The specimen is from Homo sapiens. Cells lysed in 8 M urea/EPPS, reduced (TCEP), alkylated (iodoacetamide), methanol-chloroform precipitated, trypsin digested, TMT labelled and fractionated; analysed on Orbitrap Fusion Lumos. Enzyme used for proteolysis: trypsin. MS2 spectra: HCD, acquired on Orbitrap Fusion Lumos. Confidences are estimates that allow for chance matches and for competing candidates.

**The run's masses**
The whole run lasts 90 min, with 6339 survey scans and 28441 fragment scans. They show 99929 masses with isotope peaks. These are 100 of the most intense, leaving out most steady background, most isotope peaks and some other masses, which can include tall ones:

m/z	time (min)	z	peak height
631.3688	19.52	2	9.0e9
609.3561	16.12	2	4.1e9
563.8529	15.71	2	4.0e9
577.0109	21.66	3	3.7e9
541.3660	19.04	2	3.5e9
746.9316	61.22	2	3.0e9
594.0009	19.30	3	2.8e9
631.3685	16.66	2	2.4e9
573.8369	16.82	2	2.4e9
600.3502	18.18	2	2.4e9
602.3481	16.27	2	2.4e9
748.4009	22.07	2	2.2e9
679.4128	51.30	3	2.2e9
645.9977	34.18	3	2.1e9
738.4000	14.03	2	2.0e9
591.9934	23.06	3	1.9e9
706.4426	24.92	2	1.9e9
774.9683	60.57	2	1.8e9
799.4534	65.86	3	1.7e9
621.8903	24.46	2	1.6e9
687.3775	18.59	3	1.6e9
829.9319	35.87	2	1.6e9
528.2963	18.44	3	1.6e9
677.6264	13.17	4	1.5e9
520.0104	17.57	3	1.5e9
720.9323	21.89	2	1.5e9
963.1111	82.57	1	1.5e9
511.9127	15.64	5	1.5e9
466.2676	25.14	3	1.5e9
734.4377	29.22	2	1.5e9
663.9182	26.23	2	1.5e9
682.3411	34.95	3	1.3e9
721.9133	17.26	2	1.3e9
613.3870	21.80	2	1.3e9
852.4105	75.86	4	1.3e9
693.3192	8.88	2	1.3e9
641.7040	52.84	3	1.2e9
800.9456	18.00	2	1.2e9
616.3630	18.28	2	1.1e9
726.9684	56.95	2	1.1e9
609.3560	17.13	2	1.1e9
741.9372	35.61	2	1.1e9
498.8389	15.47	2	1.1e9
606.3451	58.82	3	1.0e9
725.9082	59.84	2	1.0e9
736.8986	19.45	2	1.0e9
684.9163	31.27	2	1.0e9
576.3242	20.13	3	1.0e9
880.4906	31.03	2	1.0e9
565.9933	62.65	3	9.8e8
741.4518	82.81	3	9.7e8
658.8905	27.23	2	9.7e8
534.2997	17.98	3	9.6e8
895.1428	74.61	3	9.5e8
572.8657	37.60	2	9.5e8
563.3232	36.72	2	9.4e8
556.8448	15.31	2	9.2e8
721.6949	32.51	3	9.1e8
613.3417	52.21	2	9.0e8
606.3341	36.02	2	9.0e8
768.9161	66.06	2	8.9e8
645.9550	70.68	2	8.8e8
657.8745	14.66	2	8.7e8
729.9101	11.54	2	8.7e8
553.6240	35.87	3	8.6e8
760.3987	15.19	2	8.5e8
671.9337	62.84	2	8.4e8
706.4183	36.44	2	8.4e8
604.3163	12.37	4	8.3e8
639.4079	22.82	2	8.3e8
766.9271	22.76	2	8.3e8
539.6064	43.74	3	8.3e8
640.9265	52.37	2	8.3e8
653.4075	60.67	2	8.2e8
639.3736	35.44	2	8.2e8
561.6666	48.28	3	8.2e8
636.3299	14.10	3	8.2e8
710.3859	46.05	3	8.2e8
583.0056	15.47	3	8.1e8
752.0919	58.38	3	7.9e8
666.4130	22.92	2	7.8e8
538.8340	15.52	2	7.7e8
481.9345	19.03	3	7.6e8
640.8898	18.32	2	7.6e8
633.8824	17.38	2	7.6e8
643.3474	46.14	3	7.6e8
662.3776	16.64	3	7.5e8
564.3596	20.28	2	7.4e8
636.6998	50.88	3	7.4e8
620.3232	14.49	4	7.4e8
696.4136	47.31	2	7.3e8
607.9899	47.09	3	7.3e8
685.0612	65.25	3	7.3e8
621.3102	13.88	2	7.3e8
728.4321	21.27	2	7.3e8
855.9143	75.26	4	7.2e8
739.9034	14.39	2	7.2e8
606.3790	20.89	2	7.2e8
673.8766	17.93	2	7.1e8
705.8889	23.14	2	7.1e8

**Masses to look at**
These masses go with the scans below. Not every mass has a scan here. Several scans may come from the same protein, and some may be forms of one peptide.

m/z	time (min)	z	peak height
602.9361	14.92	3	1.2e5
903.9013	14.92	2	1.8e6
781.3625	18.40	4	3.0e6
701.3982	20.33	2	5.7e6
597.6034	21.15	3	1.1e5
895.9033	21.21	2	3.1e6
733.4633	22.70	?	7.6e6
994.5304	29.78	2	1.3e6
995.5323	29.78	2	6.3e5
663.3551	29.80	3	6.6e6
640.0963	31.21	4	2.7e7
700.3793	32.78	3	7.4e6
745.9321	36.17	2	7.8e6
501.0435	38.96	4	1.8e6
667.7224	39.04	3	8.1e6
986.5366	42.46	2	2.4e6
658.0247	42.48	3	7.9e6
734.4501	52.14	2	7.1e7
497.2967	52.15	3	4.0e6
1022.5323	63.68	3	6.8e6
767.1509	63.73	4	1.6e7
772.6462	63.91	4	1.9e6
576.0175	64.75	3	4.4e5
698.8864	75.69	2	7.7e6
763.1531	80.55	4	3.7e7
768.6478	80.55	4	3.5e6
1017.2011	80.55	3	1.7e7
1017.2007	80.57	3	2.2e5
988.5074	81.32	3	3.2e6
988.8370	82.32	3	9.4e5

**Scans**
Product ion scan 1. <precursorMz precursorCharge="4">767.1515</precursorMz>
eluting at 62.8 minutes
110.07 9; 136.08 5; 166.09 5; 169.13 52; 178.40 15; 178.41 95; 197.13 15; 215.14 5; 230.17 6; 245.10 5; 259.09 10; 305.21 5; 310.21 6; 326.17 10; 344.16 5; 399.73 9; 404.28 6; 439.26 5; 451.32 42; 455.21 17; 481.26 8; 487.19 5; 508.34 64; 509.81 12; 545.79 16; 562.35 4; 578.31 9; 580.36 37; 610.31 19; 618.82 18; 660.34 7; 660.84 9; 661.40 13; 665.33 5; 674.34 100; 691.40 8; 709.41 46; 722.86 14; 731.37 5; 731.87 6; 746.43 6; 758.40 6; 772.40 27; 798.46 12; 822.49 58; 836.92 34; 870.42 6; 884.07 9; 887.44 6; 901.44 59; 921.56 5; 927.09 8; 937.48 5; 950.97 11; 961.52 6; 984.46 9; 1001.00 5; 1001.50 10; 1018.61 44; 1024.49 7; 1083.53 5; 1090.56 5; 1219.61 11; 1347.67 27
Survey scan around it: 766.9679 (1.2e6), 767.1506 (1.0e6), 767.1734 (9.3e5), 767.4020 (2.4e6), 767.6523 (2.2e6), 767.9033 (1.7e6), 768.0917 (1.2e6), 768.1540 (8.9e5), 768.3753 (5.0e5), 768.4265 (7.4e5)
Ranked matches: {"(tmtpro)-VWAHYEEQPVEEVM(ox)PVLEEK(tmtpro)": "firm, 99%"}
Source protein: Staphylococcal nuclease domain-containing protein 1 (SND1, Q7KZF4)
Fragment matches: immonium H (110.07), immonium Y (136.08), internal-PV-CO (169.13), internal-PV (197.13), internal-M(ox)P (245.10), internal-EE (259.09), tag ion (305.21), internal-PVL (310.21), internal-PVE (326.17), internal-VM(ox)P (344.16), b4++ (399.73), b1+ (404.28), internal-PVLE (439.26), y1+ (451.32), internal-PVEE (455.21), b5++ (481.26), y6++ (509.81), b6++ (545.79), y2-H2O+ (562.35), y2+ (580.36), b7++ (610.31), b3+ (661.40), b8-H2O++ (665.33), b8++ (674.34), y3-H2O+ (691.40), y3+ (709.41), b9++ (722.86), b10++ (772.40), b4+ (798.46), y4+ (822.49), b11++ (836.92), b12++ (901.44), y5+ (921.56), b13++ (950.97), b5+ (961.52), y6+ (1018.61), b14++ (1024.49), b6+ (1090.56), b7+ (1219.61), b8+ (1347.67)

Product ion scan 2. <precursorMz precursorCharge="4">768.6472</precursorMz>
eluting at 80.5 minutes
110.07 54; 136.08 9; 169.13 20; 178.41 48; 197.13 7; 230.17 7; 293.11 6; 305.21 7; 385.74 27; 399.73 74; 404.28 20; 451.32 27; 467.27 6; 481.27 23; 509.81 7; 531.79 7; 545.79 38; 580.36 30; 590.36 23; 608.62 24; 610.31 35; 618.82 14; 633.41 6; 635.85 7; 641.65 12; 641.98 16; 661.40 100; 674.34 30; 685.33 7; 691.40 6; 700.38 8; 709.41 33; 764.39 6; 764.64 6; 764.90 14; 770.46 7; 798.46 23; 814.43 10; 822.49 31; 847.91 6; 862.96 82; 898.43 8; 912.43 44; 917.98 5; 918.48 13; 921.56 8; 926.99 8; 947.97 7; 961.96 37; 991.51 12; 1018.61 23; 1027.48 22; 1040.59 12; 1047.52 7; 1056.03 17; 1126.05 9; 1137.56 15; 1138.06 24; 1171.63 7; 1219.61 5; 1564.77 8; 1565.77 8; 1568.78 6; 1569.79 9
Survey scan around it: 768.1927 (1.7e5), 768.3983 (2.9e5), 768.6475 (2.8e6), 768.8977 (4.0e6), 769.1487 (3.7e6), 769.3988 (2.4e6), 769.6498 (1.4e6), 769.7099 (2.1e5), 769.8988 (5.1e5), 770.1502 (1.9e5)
Against scan 1, the neutral mass is about 5.98 Da heavier. Shared peaks include scan 1's b8++, y1+, y2+, y3+, y4+, y5+, y6+ and y6++. Shifted by that mass, divided by the ion's charge: that scan's b14++ to 1027.48.
Ranked matches: {"(tmtpro)-VWAHYEEQPVEEVMPVLEEK(tmtpro), carrying a sodium ion in place of a proton (+21.982 Da) at an undetermined site": "good, 90%"}
Source protein: Staphylococcal nuclease domain-containing protein 1 (SND1, Q7KZF4)
Fragment matches: immonium H (110.07), immonium Y (136.08), internal-PV-CO (169.13), internal-PV (197.13), internal-YE (293.11), tag ion (305.21), b4++ (399.73), b1+ (404.28), y1+ (451.32), b5++ (481.27), y6++ (509.81), b6++ (545.79), y2+ (580.36), b2+ (590.36), b7++ (610.31), a3+ (633.41), b3+ (661.40), b8++ (674.34), y3-H2O+ (691.40), y9++ (700.38), y3+ (709.41), parent-NH3++++ (764.39), parent-NH3++++ isotope (764.64), y10++ (764.90), a4+ (770.46), b4+ (798.46), y11++ (814.43), y4+ (822.49), y12++ (862.96), b12++ (912.43), y13-H2O++ (917.98), y13-NH3++ (918.48), y5+ (921.56), y13++ (926.99), b13++ (961.96), y14++ (991.51), y6+ (1018.61), b14++ (1027.48), y15-NH3++ (1047.52), y15++ (1056.03), y16++ (1137.56), y16++ isotope (1138.06), b7+ (1219.61)

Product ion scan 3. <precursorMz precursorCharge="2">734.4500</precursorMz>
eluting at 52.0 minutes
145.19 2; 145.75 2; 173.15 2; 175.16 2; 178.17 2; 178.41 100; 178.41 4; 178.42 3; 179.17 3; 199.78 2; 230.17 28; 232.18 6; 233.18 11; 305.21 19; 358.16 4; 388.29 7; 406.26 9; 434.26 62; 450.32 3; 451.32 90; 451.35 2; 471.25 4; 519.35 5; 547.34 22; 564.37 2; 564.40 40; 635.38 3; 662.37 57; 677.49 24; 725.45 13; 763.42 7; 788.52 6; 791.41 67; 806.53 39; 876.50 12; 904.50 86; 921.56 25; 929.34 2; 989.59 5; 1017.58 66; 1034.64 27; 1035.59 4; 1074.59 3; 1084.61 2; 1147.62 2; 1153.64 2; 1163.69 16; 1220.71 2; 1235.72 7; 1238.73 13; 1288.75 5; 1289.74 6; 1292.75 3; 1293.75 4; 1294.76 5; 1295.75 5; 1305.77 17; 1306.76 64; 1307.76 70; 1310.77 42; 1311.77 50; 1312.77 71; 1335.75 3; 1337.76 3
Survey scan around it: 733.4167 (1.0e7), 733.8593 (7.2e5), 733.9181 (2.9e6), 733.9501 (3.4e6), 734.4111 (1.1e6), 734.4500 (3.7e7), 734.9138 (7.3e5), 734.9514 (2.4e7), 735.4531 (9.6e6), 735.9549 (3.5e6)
Ranked matches: {"(tmtpro)-ELDELLK(tmtpro)": "tentative, 60%", "(tmtpro)-EIDELIK(tmtpro)": "speculative, 35%"}
The sequence fits with Ile and with Leu.
Source protein: Receptor-type tyrosine-protein phosphatase delta (PTPRD, P23468) (or a close relative)
Fragment matches (top candidate): tag ion (305.21), internal-LDE (358.16), a1+ (406.26), b1+ (434.26), y1+ (451.32), internal-LDEL (471.25), a2+ (519.35), b2+ (547.34), y2+ (564.40), b3+ (662.37), y3+ (677.49), parent-H2O++ (725.45), a4+ (763.42), y4-H2O+ (788.52), b4+ (791.41), y4+ (806.53), a5+ (876.50), b5+ (904.50), y5+ (921.56), a6+ (989.59), b6+ (1017.58), y6+ (1034.64)

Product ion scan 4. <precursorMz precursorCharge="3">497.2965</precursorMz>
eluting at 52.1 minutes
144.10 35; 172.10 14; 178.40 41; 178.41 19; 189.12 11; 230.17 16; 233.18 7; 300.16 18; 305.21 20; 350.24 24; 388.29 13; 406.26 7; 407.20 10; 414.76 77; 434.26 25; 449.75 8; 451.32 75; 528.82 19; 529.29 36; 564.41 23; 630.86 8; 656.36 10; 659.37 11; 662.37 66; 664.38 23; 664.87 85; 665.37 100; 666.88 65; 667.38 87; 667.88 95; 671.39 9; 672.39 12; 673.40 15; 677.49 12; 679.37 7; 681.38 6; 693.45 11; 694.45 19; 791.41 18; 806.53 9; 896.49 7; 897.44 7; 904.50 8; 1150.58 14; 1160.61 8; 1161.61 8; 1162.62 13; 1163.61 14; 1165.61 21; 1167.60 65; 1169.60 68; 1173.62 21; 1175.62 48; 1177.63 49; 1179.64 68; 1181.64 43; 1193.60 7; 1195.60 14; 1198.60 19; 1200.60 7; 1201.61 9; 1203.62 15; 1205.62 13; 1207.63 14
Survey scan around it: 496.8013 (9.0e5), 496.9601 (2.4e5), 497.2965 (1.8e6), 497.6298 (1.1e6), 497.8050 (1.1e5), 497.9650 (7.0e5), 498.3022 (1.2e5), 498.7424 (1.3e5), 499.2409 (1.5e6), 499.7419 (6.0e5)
Ranked matches: {"(tmtpro)-EIDELIK(tmtpro) with a sodium ion in place of a proton (+21.982 Da) (unlocalised)": "tentative, 45%", "(tmtpro)-ELDELLK(tmtpro) and a sodium ion in place of a proton (+21.982 Da), position not fixed by the fragments": "tentative, 45%"}
The sequence fits with Ile and with Leu.
Source protein: Receptor-type tyrosine-protein phosphatase delta (PTPRD, P23468) (or a close relative)
Fragment matches (top candidate): tag ion (305.21), a1+ (406.26), y4++ (414.76), b1+ (434.26), y1+ (451.32), y6++ (528.82), y2+ (564.41), b3+ (662.37), y3+ (677.49)

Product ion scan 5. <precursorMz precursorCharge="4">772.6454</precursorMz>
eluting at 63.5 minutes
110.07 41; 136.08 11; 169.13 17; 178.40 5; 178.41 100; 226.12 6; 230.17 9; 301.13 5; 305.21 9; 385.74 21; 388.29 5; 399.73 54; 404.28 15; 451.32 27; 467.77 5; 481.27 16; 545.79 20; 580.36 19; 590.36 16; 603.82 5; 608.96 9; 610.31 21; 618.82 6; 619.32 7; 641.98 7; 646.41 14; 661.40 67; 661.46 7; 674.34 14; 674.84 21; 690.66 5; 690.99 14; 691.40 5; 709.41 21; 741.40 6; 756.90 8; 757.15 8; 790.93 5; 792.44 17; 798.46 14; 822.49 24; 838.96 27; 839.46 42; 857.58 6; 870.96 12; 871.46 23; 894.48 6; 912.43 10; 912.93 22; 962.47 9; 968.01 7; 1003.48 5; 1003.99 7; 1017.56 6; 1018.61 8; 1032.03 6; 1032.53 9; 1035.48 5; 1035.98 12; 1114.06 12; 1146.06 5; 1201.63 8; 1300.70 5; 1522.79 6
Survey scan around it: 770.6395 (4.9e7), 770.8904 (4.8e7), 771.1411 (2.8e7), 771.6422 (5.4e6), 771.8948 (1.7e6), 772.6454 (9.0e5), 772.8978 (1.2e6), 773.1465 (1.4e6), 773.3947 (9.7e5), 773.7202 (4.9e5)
Compared with scan 2, this peptide measures about 15.99 Da heavier. Shared peaks include scan 2's b7++, b8++, b12++, y1+, y2+, y3+, y4+ and y6+. Shifted by that mass, divided by the ion's charge: that scan's b14++ to 1035.48, y12++ to 870.96.
Ranked matches: {"(tmtpro)-VWAHYEEQPVEEVM(ox)PVLEEK(tmtpro), carrying a sodium ion in place of a proton (+21.982 Da) at an undetermined site": "good, 90%"}
Source protein: Staphylococcal nuclease domain-containing protein 1 (SND1, Q7KZF4)
Fragment matches: immonium H (110.07), immonium Y (136.08), internal-QP (226.12), internal-HY (301.13), tag ion (305.21), b4++ (399.73), b1+ (404.28), y1+ (451.32), b5++ (481.27), b6++ (545.79), y2+ (580.36), b2+ (590.36), b7++ (610.31), b3+ (661.40), b8++ (674.34), b8++ isotope (674.84), y3-H2O+ (691.40), y3+ (709.41), b4+ (798.46), y4+ (822.49), y12-CH4SO++ (838.96), y12-CH4SO++ isotope (839.46), y12++ (870.96), y12++ isotope (871.46), b12++ (912.43), y6+ (1018.61), b14++ (1035.48), b14++ isotope (1035.98)

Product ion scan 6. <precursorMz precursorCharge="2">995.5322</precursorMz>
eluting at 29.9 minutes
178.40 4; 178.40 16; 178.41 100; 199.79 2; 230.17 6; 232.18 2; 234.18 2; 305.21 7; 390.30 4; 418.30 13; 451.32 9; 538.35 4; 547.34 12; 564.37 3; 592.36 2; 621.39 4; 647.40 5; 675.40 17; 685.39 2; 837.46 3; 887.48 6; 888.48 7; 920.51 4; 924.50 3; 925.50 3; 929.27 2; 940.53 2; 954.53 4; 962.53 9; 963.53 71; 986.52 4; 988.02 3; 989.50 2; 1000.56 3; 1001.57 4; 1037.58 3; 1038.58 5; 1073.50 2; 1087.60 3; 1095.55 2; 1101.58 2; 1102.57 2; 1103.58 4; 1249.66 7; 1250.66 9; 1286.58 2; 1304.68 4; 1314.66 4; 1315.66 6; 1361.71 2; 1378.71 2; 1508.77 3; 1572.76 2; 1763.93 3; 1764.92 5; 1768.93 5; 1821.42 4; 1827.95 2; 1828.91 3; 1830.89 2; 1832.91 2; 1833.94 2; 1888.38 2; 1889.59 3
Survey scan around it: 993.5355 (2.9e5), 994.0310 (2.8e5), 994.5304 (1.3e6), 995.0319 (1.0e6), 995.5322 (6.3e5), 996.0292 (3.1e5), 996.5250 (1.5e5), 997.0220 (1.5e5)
Ranked matches: {"(tmtpro)-LEQPDLSSEM(ox)SK(tmtpro) picked at isotope +2": "firm, 99%"}
Source protein: General transcription factor 3C polypeptide 2 (GTF3C2, Q8WUA4)
Fragment matches: tag ion (305.21), a1+ (390.30), b1+ (418.30), y1+ (451.32), y2+ (538.35), b2+ (547.34), y3-CH4SO+ (621.39), a3+ (647.40), b3+ (675.40), y3+ (685.39), y5-CH4SO+ (837.46), b5+ (887.48), b5+ isotope (888.48), y6-CH4SO+ (924.50), y6-CH4SO+ isotope (925.50), parent-CH4SO++ (962.53), b6+ (1000.56), b6+ isotope (1001.57), y7-CH4SO+ (1037.58), y7-CH4SO+ isotope (1038.58), b7+ (1087.60), y7+ (1101.58), y7+ isotope (1102.57), y7+ 2nd isotope (1103.58), y9-CH4SO+ (1249.66), y9-CH4SO+ isotope (1250.66)

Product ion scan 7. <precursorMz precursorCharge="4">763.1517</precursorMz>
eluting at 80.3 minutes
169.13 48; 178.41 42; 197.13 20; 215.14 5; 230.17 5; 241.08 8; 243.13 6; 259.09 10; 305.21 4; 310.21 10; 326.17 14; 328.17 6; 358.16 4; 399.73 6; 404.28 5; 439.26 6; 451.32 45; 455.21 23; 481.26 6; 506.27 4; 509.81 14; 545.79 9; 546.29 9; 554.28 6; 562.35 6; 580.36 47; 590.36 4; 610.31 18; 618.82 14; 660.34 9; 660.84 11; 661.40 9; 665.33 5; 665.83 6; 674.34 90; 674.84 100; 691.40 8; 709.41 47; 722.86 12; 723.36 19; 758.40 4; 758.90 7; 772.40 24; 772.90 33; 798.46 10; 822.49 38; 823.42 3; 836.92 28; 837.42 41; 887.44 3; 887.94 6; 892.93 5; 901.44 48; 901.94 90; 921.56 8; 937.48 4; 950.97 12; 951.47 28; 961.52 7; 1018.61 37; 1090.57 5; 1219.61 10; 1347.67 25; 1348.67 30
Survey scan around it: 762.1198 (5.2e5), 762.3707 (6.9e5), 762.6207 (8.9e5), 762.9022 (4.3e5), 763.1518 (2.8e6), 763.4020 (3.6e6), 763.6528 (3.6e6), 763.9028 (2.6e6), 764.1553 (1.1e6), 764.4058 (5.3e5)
Compared with scan 1, the neutral mass is about 16.00 Da lighter. The peaks in common include that scan's b13++, y1+, y2+, y3+, y4+, y5+, y6+ and y6++.
Ranked matches: {"(tmtpro)-VWAHYEEQPVEEVMPVLEEK(tmtpro)": "firm, 99%"}
Source protein: Staphylococcal nuclease domain-containing protein 1 (SND1, Q7KZF4)
Fragment matches: internal-PV-CO (169.13), internal-PV (197.13), internal-LE-CO (215.14), internal-EE-H2O (241.08), internal-LE (243.13), internal-EE (259.09), tag ion (305.21), internal-PVL (310.21), internal-PVE (326.17), internal-VMP (328.17), internal-VEE (358.16), b4++ (399.73), b1+ (404.28), internal-PVLE (439.26), y1+ (451.32), internal-PVEE (455.21), b5++ (481.26), y6++ (509.81), b6++ (545.79), b6++ isotope (546.29), internal-PVEEV (554.28), y2-H2O+ (562.35), y2+ (580.36), b2+ (590.36), b7++ (610.31), b3+ (661.40), b8-H2O++ (665.33), b8-H2O++ isotope (665.83), b8++ (674.34), b8++ isotope (674.84), y3-H2O+ (691.40), y3+ (709.41), b9++ (722.86), b9++ isotope (723.36), parent-NH3++++ (758.90), b10++ (772.40), b10++ isotope (772.90), b4+ (798.46), y4+ (822.49), b11++ (836.92), b11++ isotope (837.42), b12-NH3++ (892.93), b12++ (901.44), b12++ isotope (901.94), y5+ (921.56), b13++ (950.97), b5+ (961.52), y6+ (1018.61), b6+ (1090.57), b7+ (1219.61), b8+ (1347.67), b8+ isotope (1348.67)

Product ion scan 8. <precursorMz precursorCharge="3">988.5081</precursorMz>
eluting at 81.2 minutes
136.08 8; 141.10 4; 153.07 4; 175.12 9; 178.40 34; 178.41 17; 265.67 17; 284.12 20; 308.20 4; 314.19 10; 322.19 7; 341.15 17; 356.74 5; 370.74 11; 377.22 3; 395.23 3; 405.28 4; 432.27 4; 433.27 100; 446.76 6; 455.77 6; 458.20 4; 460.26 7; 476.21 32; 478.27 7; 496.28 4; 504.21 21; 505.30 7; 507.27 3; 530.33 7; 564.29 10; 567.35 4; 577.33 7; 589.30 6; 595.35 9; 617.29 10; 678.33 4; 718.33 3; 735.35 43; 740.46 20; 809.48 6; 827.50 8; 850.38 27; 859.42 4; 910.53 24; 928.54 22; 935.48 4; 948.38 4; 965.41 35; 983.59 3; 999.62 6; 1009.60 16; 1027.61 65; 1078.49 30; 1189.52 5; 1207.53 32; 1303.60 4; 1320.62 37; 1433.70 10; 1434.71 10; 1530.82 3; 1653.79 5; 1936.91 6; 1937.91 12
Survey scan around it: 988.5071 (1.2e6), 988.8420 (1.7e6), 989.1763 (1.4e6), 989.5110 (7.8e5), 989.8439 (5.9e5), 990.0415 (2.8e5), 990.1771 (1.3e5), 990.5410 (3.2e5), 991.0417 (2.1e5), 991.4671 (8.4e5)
Ranked matches: {"(tmtpro)-QPPLSTVPADGYILELDDGNGGQFR": "firm, 99%"}
Source protein: E3 ubiquitin-protein ligase TRIM9 (TRIM9, Q9C026)
Fragment matches: immonium Y (136.08), y1+ (175.12), internal-PAD (284.12), internal-PPL (308.20), y2+ (322.19), internal-PADG (341.15), internal-PPLS (395.23), a1+ (405.28), b1+ (433.27), internal-PPLST (496.28), internal-PADGY (504.21), y4+ (507.27), b2+ (530.33), y5+ (564.29), internal-PPLSTV (595.35), internal-PADGYI (617.29), y6+ (678.33), y7-NH3+ (718.33), y7+ (735.35), b4+ (740.46), b5-H2O+ (809.48), b5+ (827.50), y8+ (850.38), b6-H2O+ (910.53), b6+ (928.54), y9-NH3+ (948.38), y9+ (965.41), a7+ (999.62), b7-H2O+ (1009.60), b7+ (1027.61), y10+ (1078.49), y11-H2O+ (1189.52), y11+ (1207.53), y12-NH3+ (1303.60), y12+ (1320.62), y13+ (1433.70), y13+ isotope (1434.71), b12+ (1530.82), y15+ (1653.79), y18+ (1936.91), y18+ isotope (1937.91)

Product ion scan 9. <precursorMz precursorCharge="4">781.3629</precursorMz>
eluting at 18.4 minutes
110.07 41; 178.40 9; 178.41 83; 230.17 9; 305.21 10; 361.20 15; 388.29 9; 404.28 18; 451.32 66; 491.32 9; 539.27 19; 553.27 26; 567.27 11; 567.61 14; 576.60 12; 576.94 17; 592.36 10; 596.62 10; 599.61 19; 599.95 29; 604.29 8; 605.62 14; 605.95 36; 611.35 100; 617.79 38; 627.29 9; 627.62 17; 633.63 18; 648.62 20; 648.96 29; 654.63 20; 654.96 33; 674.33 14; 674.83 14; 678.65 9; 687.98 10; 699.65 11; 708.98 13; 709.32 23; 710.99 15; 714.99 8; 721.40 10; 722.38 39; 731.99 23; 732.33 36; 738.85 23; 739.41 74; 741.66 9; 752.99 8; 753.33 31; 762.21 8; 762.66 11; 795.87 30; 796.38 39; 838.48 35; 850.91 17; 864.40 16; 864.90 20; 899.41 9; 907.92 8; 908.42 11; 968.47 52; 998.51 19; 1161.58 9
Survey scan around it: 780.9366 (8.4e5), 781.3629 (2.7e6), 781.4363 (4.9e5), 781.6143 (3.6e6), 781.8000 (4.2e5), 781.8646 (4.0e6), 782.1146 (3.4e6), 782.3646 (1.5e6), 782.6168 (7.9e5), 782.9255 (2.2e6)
Ranked matches: {"(tmtpro)-VSTC(cam)TDHELENHSM(ox)YC(cam)VQC(cam)K(tmtpro)": "firm, 99%"}
Source protein: E3 ubiquitin-protein ligase TRIM9 (TRIM9, Q9C026)
Fragment matches: immonium H (110.07), tag ion (305.21), b1+ (404.28), y1+ (451.32), b2+ (491.32), b7++ (553.27), b12+++ (576.60), b12+++ isotope (576.94), b3+ (592.36), b13+++ (605.62), y2+ (611.35), b8++ (617.79), b14+++ (654.63), b14+++ isotope (654.96), b9++ (674.33), b9++ isotope (674.83), b15+++ (708.98), b15+++ isotope (709.32), y3-H2O+ (721.40), y3-NH3+ (722.38), b10++ (738.85), y3+ (739.41), b11++ (795.87), b11++ isotope (796.38), y4+ (838.48), b12++ (864.40), b12++ isotope (864.90), b13-NH3++ (899.41), b13++ (907.92), b13++ isotope (908.42), b6+ (968.47), y5+ (998.51), y6+ (1161.58)

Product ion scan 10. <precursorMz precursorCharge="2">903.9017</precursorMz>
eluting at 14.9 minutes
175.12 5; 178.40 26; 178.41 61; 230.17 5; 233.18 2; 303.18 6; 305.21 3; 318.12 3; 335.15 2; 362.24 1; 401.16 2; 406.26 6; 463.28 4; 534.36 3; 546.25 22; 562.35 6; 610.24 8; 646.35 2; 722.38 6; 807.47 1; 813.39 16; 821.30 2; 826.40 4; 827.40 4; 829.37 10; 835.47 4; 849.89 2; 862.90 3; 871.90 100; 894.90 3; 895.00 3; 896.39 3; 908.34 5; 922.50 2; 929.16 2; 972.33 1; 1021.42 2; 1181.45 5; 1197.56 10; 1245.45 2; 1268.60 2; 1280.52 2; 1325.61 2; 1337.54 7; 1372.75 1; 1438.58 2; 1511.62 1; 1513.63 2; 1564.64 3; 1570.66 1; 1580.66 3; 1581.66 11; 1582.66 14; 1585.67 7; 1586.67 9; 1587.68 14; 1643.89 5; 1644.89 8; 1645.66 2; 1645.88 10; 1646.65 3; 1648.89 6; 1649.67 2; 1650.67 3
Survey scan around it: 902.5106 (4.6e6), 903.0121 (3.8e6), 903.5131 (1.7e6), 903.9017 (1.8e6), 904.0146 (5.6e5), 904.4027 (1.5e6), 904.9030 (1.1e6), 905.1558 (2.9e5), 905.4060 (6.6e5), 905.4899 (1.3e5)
Ranked matches: {"(tmtpro)-TGVC(cam)ISC(cam)DAGM(ox)C(cam)R": "good, 90%"}
Source protein: PHD finger protein 14 (PHF14, O94880)
Fragment matches: y1+ (175.12), tag ion (305.21), y2-NH3+ (318.12), y2+ (335.15), b1+ (406.26), b2+ (463.28), a3+ (534.36), y5-CH4SO+ (546.25), b3+ (562.35), y5+ (610.24), b4+ (722.38), a5+ (807.47), y7-CH4SO+ (821.30), b5+ (835.47), parent-CH4SO++ (871.90), parent-H2O++ (894.90), y8-CH4SO+ (908.34), b6+ (922.50), y8+ (972.33), y9-CH4SO+ (1021.42), y10-CH4SO+ (1181.45), b8+ (1197.56), y10+ (1245.45), b9+ (1268.60), y11-CH4SO+ (1280.52), b10+ (1325.61), y12-CH4SO+ (1337.54)

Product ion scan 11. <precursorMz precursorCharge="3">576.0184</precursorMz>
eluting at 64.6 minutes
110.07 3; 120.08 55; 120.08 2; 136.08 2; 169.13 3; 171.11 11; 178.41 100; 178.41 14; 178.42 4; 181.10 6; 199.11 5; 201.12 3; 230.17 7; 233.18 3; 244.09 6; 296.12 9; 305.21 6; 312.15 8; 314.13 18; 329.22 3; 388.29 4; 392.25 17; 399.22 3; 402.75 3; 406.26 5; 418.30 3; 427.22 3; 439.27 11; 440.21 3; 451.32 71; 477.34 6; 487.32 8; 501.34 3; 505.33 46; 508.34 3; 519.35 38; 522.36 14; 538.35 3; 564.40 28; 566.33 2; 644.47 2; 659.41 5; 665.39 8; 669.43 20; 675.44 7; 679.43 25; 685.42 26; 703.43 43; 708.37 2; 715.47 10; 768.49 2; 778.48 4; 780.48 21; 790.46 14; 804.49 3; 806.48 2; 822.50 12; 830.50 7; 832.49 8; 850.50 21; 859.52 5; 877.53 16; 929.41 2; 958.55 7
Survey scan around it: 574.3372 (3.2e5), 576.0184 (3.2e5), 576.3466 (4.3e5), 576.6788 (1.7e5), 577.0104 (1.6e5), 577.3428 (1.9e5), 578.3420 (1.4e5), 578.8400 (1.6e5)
Ranked matches: {"(tmtpro)-TLPVDQVFAK(tmtpro)": "firm, 99%"}
Source protein: Receptor-type tyrosine-protein phosphatase delta (PTPRD, P23468)
Fragment matches: immonium F (120.08), tag ion (305.21), internal-PVD (312.15), b1+ (406.26), internal-PVDQ (440.21), y1+ (451.32), b2-H2O+ (501.34), y2-NH3+ (505.33), b2+ (519.35), y2+ (522.36), y3+ (669.43), b4+ (715.47), y4+ (768.49), b5+ (830.50), b6+ (958.55)

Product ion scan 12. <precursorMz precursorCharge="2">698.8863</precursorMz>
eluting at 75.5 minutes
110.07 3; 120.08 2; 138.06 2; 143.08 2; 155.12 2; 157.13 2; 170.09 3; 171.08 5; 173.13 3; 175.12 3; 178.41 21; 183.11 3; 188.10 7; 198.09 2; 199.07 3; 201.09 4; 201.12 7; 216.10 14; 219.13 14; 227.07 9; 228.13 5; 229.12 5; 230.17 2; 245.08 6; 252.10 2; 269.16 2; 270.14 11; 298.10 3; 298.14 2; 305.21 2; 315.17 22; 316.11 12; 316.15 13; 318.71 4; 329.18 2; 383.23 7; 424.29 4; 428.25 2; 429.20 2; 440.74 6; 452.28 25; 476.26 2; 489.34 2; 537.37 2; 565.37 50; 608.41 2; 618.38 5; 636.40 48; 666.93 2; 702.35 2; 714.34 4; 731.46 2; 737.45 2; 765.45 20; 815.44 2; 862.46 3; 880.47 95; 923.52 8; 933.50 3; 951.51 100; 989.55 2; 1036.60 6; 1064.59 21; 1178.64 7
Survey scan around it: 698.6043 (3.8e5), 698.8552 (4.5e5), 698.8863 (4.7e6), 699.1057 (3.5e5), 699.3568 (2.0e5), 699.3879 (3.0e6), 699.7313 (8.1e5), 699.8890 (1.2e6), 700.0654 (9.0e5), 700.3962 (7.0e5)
Ranked matches: {"(tmtpro)-FLAEDALNTV": "firm, 99%"}
Source protein: Epithelial discoidin domain-containing receptor 1 (DDR1, Q08345)
Fragment matches: immonium F (120.08), internal-NT-CO (188.10), internal-NT-H2O (198.09), internal-AE (201.09), y2-H2O+ (201.12), internal-NT (216.10), y2+ (219.13), internal-ED-H2O (227.07), internal-LN (228.13), internal-ED (245.08), internal-AED-H2O (298.10), tag ion (305.21), y3-H2O+ (315.17), internal-AED (316.11), y3-NH3+ (316.15), internal-LNT (329.18), a1+ (424.29), y4-H2O+ (428.25), internal-LAED (429.20), b1+ (452.28), a2+ (537.37), b2+ (565.37), a3+ (608.41), b3+ (636.40), a4+ (737.45), b4+ (765.45), b5-H2O+ (862.46), b5+ (880.47), a6+ (923.52), b6-H2O+ (933.50), b6+ (951.51), a7+ (1036.60), b7+ (1064.59), b8+ (1178.64)

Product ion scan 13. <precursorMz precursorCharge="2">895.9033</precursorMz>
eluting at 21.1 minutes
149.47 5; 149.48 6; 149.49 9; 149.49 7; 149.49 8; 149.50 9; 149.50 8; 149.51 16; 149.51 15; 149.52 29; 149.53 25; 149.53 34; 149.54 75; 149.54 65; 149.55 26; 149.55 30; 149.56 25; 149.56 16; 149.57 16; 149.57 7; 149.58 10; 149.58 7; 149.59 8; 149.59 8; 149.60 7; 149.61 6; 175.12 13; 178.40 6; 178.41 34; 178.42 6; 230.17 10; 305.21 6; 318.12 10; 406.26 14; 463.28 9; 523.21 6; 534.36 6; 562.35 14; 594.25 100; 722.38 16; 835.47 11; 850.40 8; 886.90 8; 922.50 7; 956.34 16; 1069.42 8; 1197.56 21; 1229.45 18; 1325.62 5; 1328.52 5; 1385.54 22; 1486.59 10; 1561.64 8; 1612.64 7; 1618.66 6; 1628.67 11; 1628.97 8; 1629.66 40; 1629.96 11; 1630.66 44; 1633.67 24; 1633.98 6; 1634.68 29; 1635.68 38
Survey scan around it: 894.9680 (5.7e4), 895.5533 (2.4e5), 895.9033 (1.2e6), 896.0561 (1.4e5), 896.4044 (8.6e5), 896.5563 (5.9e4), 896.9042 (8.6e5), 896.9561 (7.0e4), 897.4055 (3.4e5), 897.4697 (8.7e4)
Against scan 10, this peptide measures about 16.00 Da lighter. Shared peaks include scan 10's b2+, b3+, b4+, b5+, b6+, b8+, b10+ and y1+. Shifted by that mass: scan 10's y5+ to 594.25, y8+ to 956.34, y10+ to 1229.45.
Ranked matches: {"(tmtpro)-TGVC(cam)ISC(cam)DAGMC(cam)R": "firm, 99%"}
Source protein: PHD finger protein 14 (PHF14, O94880)
Fragment matches: y1+ (175.12), tag ion (305.21), y2-NH3+ (318.12), b1+ (406.26), b2+ (463.28), y4+ (523.21), a3+ (534.36), b3+ (562.35), y5+ (594.25), b4+ (722.38), b5+ (835.47), parent-H2O++ (886.90), b6+ (922.50), y8+ (956.34), y9+ (1069.42), b8+ (1197.56), y10+ (1229.45), b10+ (1325.62), y11+ (1328.52), y12+ (1385.54)

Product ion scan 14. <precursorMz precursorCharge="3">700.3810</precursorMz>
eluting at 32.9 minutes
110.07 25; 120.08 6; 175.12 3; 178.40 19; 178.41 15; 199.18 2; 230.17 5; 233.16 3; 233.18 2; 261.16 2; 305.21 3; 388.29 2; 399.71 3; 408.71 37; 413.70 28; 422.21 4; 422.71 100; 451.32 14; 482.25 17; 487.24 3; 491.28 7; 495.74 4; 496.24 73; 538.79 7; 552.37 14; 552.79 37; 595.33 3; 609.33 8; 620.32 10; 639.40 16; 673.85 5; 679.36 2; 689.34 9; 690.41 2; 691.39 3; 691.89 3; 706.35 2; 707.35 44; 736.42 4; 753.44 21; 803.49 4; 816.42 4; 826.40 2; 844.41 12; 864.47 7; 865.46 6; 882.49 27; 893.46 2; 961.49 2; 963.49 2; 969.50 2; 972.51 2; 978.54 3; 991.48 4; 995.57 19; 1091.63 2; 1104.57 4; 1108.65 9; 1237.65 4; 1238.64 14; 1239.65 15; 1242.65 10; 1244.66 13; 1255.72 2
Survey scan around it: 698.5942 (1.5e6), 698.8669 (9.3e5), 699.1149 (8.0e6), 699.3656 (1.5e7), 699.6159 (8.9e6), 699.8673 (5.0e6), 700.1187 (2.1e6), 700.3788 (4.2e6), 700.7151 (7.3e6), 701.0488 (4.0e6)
Ranked matches: {"(tmtpro)-ADESHFLIENSTK(tmtpro)": "firm, 99%"}
Source protein: DNA topoisomerase 2-binding protein 1 (TOPBP1, Q92547)
Fragment matches: immonium H (110.07), immonium F (120.08), internal-FL-CO (233.16), internal-FL (261.16), tag ion (305.21), b5-H2O++ (413.70), b5++ (422.71), y1+ (451.32), b6-H2O++ (487.24), b2+ (491.28), b6++ (496.24), y2+ (552.37), b7++ (552.79), b8++ (609.33), b3+ (620.32), y3+ (639.40), b9++ (673.85), a4+ (679.36), b4-H2O+ (689.34), b4+ (707.35), y4-NH3+ (736.42), y4+ (753.44), a5+ (816.42), b5-H2O+ (826.40), b5+ (844.41), y5-H2O+ (864.47), y5-NH3+ (865.46), y5+ (882.49), a6+ (963.49), y6-NH3+ (978.54), b6+ (991.48), y6+ (995.57), y7-NH3+ (1091.63), b7+ (1104.57), y7+ (1108.65), y8+ (1255.72)

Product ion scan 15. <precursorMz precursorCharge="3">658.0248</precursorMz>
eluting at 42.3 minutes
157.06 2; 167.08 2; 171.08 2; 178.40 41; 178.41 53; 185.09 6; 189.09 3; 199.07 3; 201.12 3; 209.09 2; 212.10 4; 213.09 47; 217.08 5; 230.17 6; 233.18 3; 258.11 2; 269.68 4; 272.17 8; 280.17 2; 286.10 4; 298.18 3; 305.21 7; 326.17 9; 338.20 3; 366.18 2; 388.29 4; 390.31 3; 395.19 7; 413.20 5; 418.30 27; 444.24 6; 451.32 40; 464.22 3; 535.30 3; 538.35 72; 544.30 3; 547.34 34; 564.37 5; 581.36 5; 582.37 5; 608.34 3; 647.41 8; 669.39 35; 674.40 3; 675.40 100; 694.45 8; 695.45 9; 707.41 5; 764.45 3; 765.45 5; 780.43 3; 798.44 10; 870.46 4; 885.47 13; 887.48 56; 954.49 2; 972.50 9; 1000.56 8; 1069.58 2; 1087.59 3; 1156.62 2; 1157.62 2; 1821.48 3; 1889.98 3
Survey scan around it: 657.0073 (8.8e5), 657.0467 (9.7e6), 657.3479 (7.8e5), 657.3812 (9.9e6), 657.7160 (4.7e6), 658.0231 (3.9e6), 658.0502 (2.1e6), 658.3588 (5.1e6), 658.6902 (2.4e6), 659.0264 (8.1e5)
Ranked matches: {"(tmtpro)-LEQPDLSSEMSK(tmtpro)": "firm, 99%"}
Source protein: General transcription factor 3C polypeptide 2 (GTF3C2, Q8WUA4)
Fragment matches: internal-PD-CO (185.09), internal-SE-CO (189.09), internal-SE-H2O (199.07), internal-LS (201.12), internal-PD (213.09), internal-SE (217.08), internal-EQ (258.11), y2++ (269.68), tag ion (305.21), internal-PDL (326.17), a1+ (390.31), internal-PDLS (413.20), b1+ (418.30), y1+ (451.32), y2+ (538.35), b2+ (547.34), a3+ (647.41), y3+ (669.39), b3+ (675.40), y4-H2O+ (780.43), y4+ (798.44), b5-NH3+ (870.46), y5+ (885.47), b5+ (887.48), y6-H2O+ (954.49), y6+ (972.50), b6+ (1000.56), b7-H2O+ (1069.58), b7+ (1087.59), b8-H2O+ (1156.62), b8-H2O+ isotope (1157.62)

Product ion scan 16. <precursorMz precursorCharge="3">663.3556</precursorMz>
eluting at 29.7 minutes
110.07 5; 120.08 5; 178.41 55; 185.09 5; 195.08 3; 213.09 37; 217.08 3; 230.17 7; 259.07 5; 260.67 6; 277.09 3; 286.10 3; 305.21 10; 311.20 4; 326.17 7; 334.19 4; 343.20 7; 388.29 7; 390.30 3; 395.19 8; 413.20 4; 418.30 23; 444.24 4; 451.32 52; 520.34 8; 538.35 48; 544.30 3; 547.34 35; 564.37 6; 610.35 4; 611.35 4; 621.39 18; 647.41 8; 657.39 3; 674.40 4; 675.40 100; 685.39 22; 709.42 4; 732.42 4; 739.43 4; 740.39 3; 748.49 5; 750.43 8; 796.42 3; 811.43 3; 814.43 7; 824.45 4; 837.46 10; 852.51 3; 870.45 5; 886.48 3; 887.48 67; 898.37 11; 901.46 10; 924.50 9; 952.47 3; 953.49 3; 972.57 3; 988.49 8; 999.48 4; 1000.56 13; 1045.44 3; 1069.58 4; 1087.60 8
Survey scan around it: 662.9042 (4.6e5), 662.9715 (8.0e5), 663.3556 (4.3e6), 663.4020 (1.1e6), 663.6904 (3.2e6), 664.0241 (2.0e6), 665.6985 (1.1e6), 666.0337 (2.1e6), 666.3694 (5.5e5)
Relative to scan 15, this peptide measures about 15.99 Da heavier. Shared peaks include scan 15's b1+, b2+, b3+, b5+, b6+, b7+, y1+ and y2+. Moved by the same mass: that scan's y3+ to 685.39, y4+ to 814.43, y5+ to 901.46, y6+ to 988.49.
Ranked matches: {"(tmtpro)-LEQPDLSSEM(ox)SK(tmtpro)": "firm, 99%"}
Source protein: General transcription factor 3C polypeptide 2 (GTF3C2, Q8WUA4)
Fragment matches: internal-PD-CO (185.09), internal-PD (213.09), internal-SE (217.08), internal-EM(ox)-H2O (259.07), y2-H2O++ (260.67), internal-EM(ox) (277.09), tag ion (305.21), y3-CH4SO++ (311.20), internal-PDL (326.17), y3-H2O++ (334.19), y3++ (343.20), a1+ (390.30), internal-PDLS (413.20), b1+ (418.30), y1+ (451.32), y2-H2O+ (520.34), y2+ (538.35), b2+ (547.34), y3-CH4SO+ (621.39), a3+ (647.41), b3-H2O+ (657.39), b3+ (675.40), y3+ (685.39), y4-CH4SO+ (750.43), y4-H2O+ (796.42), y4+ (814.43), y5-CH4SO+ (837.46), b5-NH3+ (870.45), b5+ (887.48), y5+ (901.46), y6-CH4SO+ (924.50), a6+ (972.57), y6+ (988.49), b6+ (1000.56), b7-H2O+ (1069.58), b7+ (1087.60)

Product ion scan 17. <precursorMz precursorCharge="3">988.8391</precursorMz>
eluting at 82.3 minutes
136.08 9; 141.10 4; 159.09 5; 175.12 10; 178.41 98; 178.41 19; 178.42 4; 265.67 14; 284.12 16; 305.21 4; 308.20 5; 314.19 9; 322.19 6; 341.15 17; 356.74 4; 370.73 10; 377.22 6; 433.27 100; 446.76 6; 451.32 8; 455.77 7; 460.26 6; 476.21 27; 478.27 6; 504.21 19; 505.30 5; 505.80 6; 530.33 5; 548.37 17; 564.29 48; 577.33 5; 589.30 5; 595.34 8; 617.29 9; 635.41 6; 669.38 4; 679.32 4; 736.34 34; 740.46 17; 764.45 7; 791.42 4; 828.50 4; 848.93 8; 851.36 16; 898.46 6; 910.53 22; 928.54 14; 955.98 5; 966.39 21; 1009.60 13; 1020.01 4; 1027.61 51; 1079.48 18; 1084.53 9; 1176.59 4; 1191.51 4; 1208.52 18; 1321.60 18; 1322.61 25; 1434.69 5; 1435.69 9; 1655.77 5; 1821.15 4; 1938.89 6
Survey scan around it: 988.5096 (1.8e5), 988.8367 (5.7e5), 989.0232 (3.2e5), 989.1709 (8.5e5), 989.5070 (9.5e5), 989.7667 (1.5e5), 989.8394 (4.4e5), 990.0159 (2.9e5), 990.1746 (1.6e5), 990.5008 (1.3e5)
Against scan 8, this peptide measures about 0.99 Da heavier. The peaks in common include that scan's b1+, b2+, b4+, b6+, b7+, y1+, y2+ and y5+. Shifted by that mass: scan 8's y6+ to 679.32, y7+ to 736.34, y8+ to 851.36, y9+ to 966.39, y10+ to 1079.48.
Ranked matches: {"(tmtpro)-QPPLSTVPADGYILELDDGN(deam)GGQFR": "firm, 99%"}
Source protein: E3 ubiquitin-protein ligase TRIM9 (TRIM9, Q9C026)
Fragment matches: immonium Y (136.08), y1+ (175.12), internal-PAD (284.12), tag ion (305.21), internal-PPL (308.20), y2+ (322.19), internal-PADG (341.15), b1+ (433.27), internal-PADGY (504.21), b2+ (530.33), y5+ (564.29), internal-PPLSTV (595.34), internal-PADGYI (617.29), y6+ (679.32), y7+ (736.34), b4+ (740.46), y8+ (851.36), b6-H2O+ (910.53), b6+ (928.54), y9+ (966.39), b7-H2O+ (1009.60), b7+ (1027.61), y10+ (1079.48), y11+ (1208.52), y12+ (1321.60), y12+ isotope (1322.61), y13+ (1434.69)

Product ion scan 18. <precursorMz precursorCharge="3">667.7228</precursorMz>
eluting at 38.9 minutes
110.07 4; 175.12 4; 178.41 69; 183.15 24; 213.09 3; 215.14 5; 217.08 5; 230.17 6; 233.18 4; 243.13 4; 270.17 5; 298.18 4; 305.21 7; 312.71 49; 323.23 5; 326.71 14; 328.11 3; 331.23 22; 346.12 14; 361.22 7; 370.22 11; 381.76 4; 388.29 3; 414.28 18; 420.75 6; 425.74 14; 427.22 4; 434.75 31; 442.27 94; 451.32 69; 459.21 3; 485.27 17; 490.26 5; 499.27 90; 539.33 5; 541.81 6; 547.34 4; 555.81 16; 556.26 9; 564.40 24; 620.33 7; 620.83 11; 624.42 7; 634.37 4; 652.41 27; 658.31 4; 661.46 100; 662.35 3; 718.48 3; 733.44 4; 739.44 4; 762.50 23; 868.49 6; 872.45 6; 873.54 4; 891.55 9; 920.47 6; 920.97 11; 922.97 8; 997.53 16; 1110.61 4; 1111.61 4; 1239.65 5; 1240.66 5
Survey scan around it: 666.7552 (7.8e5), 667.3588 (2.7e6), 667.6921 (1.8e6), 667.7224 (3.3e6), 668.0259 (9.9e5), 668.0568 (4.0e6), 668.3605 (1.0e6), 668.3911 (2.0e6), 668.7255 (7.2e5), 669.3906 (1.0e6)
Ranked matches: {"(tmtpro)-HPISEELETPIK(tmtpro)": "firm, 99%"}
Source protein: DNA topoisomerase 2-binding protein 1 (TOPBP1, Q92547)
Fragment matches: immonium H (110.07), internal-EL-CO (215.14), internal-SE (217.08), internal-EL (243.13), b2++ (270.17), internal-PIS (298.18), tag ion (305.21), b3++ (326.71), internal-SEE-H2O (328.11), y3++ (331.23), internal-SEE (346.12), b4-H2O++ (361.22), b4++ (370.22), y4++ (381.76), a1+ (414.28), b5-H2O++ (425.74), internal-PISE (427.22), b5++ (434.75), b1+ (442.27), y1+ (451.32), internal-ISEE (459.21), b6-H2O++ (490.26), b6++ (499.27), b2+ (539.33), b7++ (555.81), internal-PISEE (556.26), y2+ (564.40), b8++ (620.33), a3+ (624.42), b3+ (652.41), y3+ (661.46), b4+ (739.44), y4+ (762.50), b5+ (868.49), y5-H2O+ (873.54), y5+ (891.55), b6+ (997.53), b7+ (1110.61), b7+ isotope (1111.61), b8+ (1239.65), b8+ isotope (1240.66)

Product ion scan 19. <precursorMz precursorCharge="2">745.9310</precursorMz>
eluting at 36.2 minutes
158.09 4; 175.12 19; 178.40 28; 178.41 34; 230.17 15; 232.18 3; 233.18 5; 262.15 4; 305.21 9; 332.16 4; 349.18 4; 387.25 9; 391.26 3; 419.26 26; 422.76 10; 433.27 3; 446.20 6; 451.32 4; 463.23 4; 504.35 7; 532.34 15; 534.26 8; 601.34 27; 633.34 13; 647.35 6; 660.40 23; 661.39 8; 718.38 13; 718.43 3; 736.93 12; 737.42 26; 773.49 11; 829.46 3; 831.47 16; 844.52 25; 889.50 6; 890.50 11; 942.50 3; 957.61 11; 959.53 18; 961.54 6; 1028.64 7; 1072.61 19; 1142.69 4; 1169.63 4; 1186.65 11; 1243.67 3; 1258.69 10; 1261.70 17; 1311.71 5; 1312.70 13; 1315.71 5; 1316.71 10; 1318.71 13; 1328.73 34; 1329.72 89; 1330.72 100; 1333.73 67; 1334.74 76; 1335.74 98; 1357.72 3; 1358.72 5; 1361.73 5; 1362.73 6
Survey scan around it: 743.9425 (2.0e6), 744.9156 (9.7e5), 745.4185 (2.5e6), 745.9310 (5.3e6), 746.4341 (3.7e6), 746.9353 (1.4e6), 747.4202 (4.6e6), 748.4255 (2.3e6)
Ranked matches: {"(tmtpro)-NLQLALANSSR": "good, 90%"}
Source protein: DNA topoisomerase 2-binding protein 1 (TOPBP1, Q92547)
Fragment matches: y1-NH3+ (158.09), y1+ (175.12), y2+ (262.15), tag ion (305.21), y3-NH3+ (332.16), y3+ (349.18), a1+ (391.26), b1+ (419.26), y4-NH3+ (446.20), y4+ (463.23), a2+ (504.35), b2+ (532.34), y5+ (534.26), y6+ (647.35), b3+ (660.40), y7+ (718.38), parent-H2O++ (736.93), parent-NH3++ (737.42), b4+ (773.49), y8+ (831.47), b5+ (844.52), y9-NH3+ (942.50), b6+ (957.61), y9+ (959.53), b7+ (1028.64), y10+ (1072.61), b8+ (1142.69)

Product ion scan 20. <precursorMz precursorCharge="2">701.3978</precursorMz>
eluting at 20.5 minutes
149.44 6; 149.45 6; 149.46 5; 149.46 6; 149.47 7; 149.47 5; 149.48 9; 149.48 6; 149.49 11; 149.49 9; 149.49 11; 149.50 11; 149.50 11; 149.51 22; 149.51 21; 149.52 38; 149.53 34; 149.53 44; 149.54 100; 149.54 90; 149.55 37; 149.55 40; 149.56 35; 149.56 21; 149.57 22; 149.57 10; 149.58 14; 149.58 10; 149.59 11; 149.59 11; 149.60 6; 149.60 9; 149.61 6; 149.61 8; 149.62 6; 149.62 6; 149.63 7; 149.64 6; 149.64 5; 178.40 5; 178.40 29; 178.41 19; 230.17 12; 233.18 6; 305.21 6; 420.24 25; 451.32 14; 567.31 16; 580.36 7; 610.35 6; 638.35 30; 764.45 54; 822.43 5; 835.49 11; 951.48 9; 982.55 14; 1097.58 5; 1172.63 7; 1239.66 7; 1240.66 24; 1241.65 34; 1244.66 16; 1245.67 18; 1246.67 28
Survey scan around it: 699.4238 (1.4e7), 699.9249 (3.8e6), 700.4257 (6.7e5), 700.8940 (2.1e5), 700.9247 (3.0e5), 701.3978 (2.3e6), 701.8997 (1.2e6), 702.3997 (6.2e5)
Ranked matches: {"(tmtpro)-DFAPSEK(tmtpro)": "firm, 99%"}
Source protein: DNA topoisomerase 2-binding protein 1 (TOPBP1, Q92547)
Fragment matches: tag ion (305.21), b1+ (420.24), y1+ (451.32), b2+ (567.31), y2+ (580.36), a3+ (610.35), b3+ (638.35), y4+ (764.45), b5+ (822.43), y5+ (835.49), b6+ (951.48), y6+ (982.55)

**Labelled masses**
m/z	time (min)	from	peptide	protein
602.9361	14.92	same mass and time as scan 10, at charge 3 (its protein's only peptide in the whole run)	(tmtpro)-TGVC(cam)ISC(cam)DAGM(ox)C(cam)R	PHF14 (rests on one peptide)
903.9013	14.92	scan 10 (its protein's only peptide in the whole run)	(tmtpro)-TGVC(cam)ISC(cam)DAGM(ox)C(cam)R	PHF14 (rests on one peptide)
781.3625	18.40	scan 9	(tmtpro)-VSTC(cam)TDHELENHSM(ox)YC(cam)VQC(cam)K(tmtpro)	TRIM9
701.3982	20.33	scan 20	(tmtpro)-DFAPSEK(tmtpro)	TOPBP1
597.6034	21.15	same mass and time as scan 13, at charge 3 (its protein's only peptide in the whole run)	(tmtpro)-TGVC(cam)ISC(cam)DAGMC(cam)R	PHF14 (rests on one peptide)
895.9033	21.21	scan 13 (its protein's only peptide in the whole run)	(tmtpro)-TGVC(cam)ISC(cam)DAGMC(cam)R	PHF14 (rests on one peptide)
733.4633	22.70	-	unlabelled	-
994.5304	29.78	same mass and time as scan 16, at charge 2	(tmtpro)-LEQPDLSSEM(ox)SK(tmtpro)	GTF3C2
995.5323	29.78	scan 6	(tmtpro)-LEQPDLSSEM(ox)SK(tmtpro) picked at isotope +2	GTF3C2
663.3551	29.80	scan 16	(tmtpro)-LEQPDLSSEM(ox)SK(tmtpro)	GTF3C2
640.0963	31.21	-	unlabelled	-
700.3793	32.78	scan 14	(tmtpro)-ADESHFLIENSTK(tmtpro)	TOPBP1
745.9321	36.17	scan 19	(tmtpro)-NLQLALANSSR	TOPBP1
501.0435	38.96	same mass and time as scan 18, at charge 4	(tmtpro)-HPISEELETPIK(tmtpro)	TOPBP1
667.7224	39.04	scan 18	(tmtpro)-HPISEELETPIK(tmtpro)	TOPBP1
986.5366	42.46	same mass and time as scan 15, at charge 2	(tmtpro)-LEQPDLSSEMSK(tmtpro)	GTF3C2
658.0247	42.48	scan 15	(tmtpro)-LEQPDLSSEMSK(tmtpro)	GTF3C2
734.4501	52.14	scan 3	(tmtpro)-ELDELLK(tmtpro) (I or L uncertain)	PTPRD (or a close relative)
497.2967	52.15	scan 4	(tmtpro)-EIDELIK(tmtpro), carrying a sodium ion in place of a proton (+21.982 Da) at an undetermined site (I or L uncertain)	PTPRD (or a close relative)
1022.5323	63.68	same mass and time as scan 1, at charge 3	(tmtpro)-VWAHYEEQPVEEVM(ox)PVLEEK(tmtpro)	SND1
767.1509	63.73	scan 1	(tmtpro)-VWAHYEEQPVEEVM(ox)PVLEEK(tmtpro)	SND1
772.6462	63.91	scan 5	(tmtpro)-VWAHYEEQPVEEVM(ox)PVLEEK(tmtpro) + a sodium ion in place of a proton (+21.982 Da) (site open)	SND1
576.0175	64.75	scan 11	(tmtpro)-TLPVDQVFAK(tmtpro)	PTPRD
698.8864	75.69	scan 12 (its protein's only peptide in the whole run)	(tmtpro)-FLAEDALNTV	DDR1 (rests on one peptide)
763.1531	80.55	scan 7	(tmtpro)-VWAHYEEQPVEEVMPVLEEK(tmtpro)	SND1
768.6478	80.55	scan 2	(tmtpro)-VWAHYEEQPVEEVMPVLEEK(tmtpro) + a sodium ion in place of a proton (+21.982 Da) (site open)	SND1
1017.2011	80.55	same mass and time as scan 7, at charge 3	(tmtpro)-VWAHYEEQPVEEVMPVLEEK(tmtpro)	SND1
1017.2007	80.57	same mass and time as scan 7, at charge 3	(tmtpro)-VWAHYEEQPVEEVMPVLEEK(tmtpro)	SND1
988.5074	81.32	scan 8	(tmtpro)-QPPLSTVPADGYILELDDGNGGQFR	TRIM9
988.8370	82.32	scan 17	(tmtpro)-QPPLSTVPADGYILELDDGN(deam)GGQFR	TRIM9

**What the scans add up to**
- Scans 3, 4 and 11: 3 peptides of Receptor-type tyrosine-protein phosphatase delta (PTPRD, P23468). These scans cover residues 1013-1022 and 1165-1171 of its 1912 residues. 2 of the peptides could also come from a close relative.
- Scans 8, 9 and 17: 2 peptides of E3 ubiquitin-protein ligase TRIM9 (TRIM9, Q9C026). These scans cover residues 226-245 and 464-488 of its 710 residues.
- Scans 14, 18, 19 and 20: 4 peptides of DNA topoisomerase 2-binding protein 1 (TOPBP1, Q92547). These scans cover residues 476-482, 731-743, 870-880 and 1213-1224 of its 1522 residues.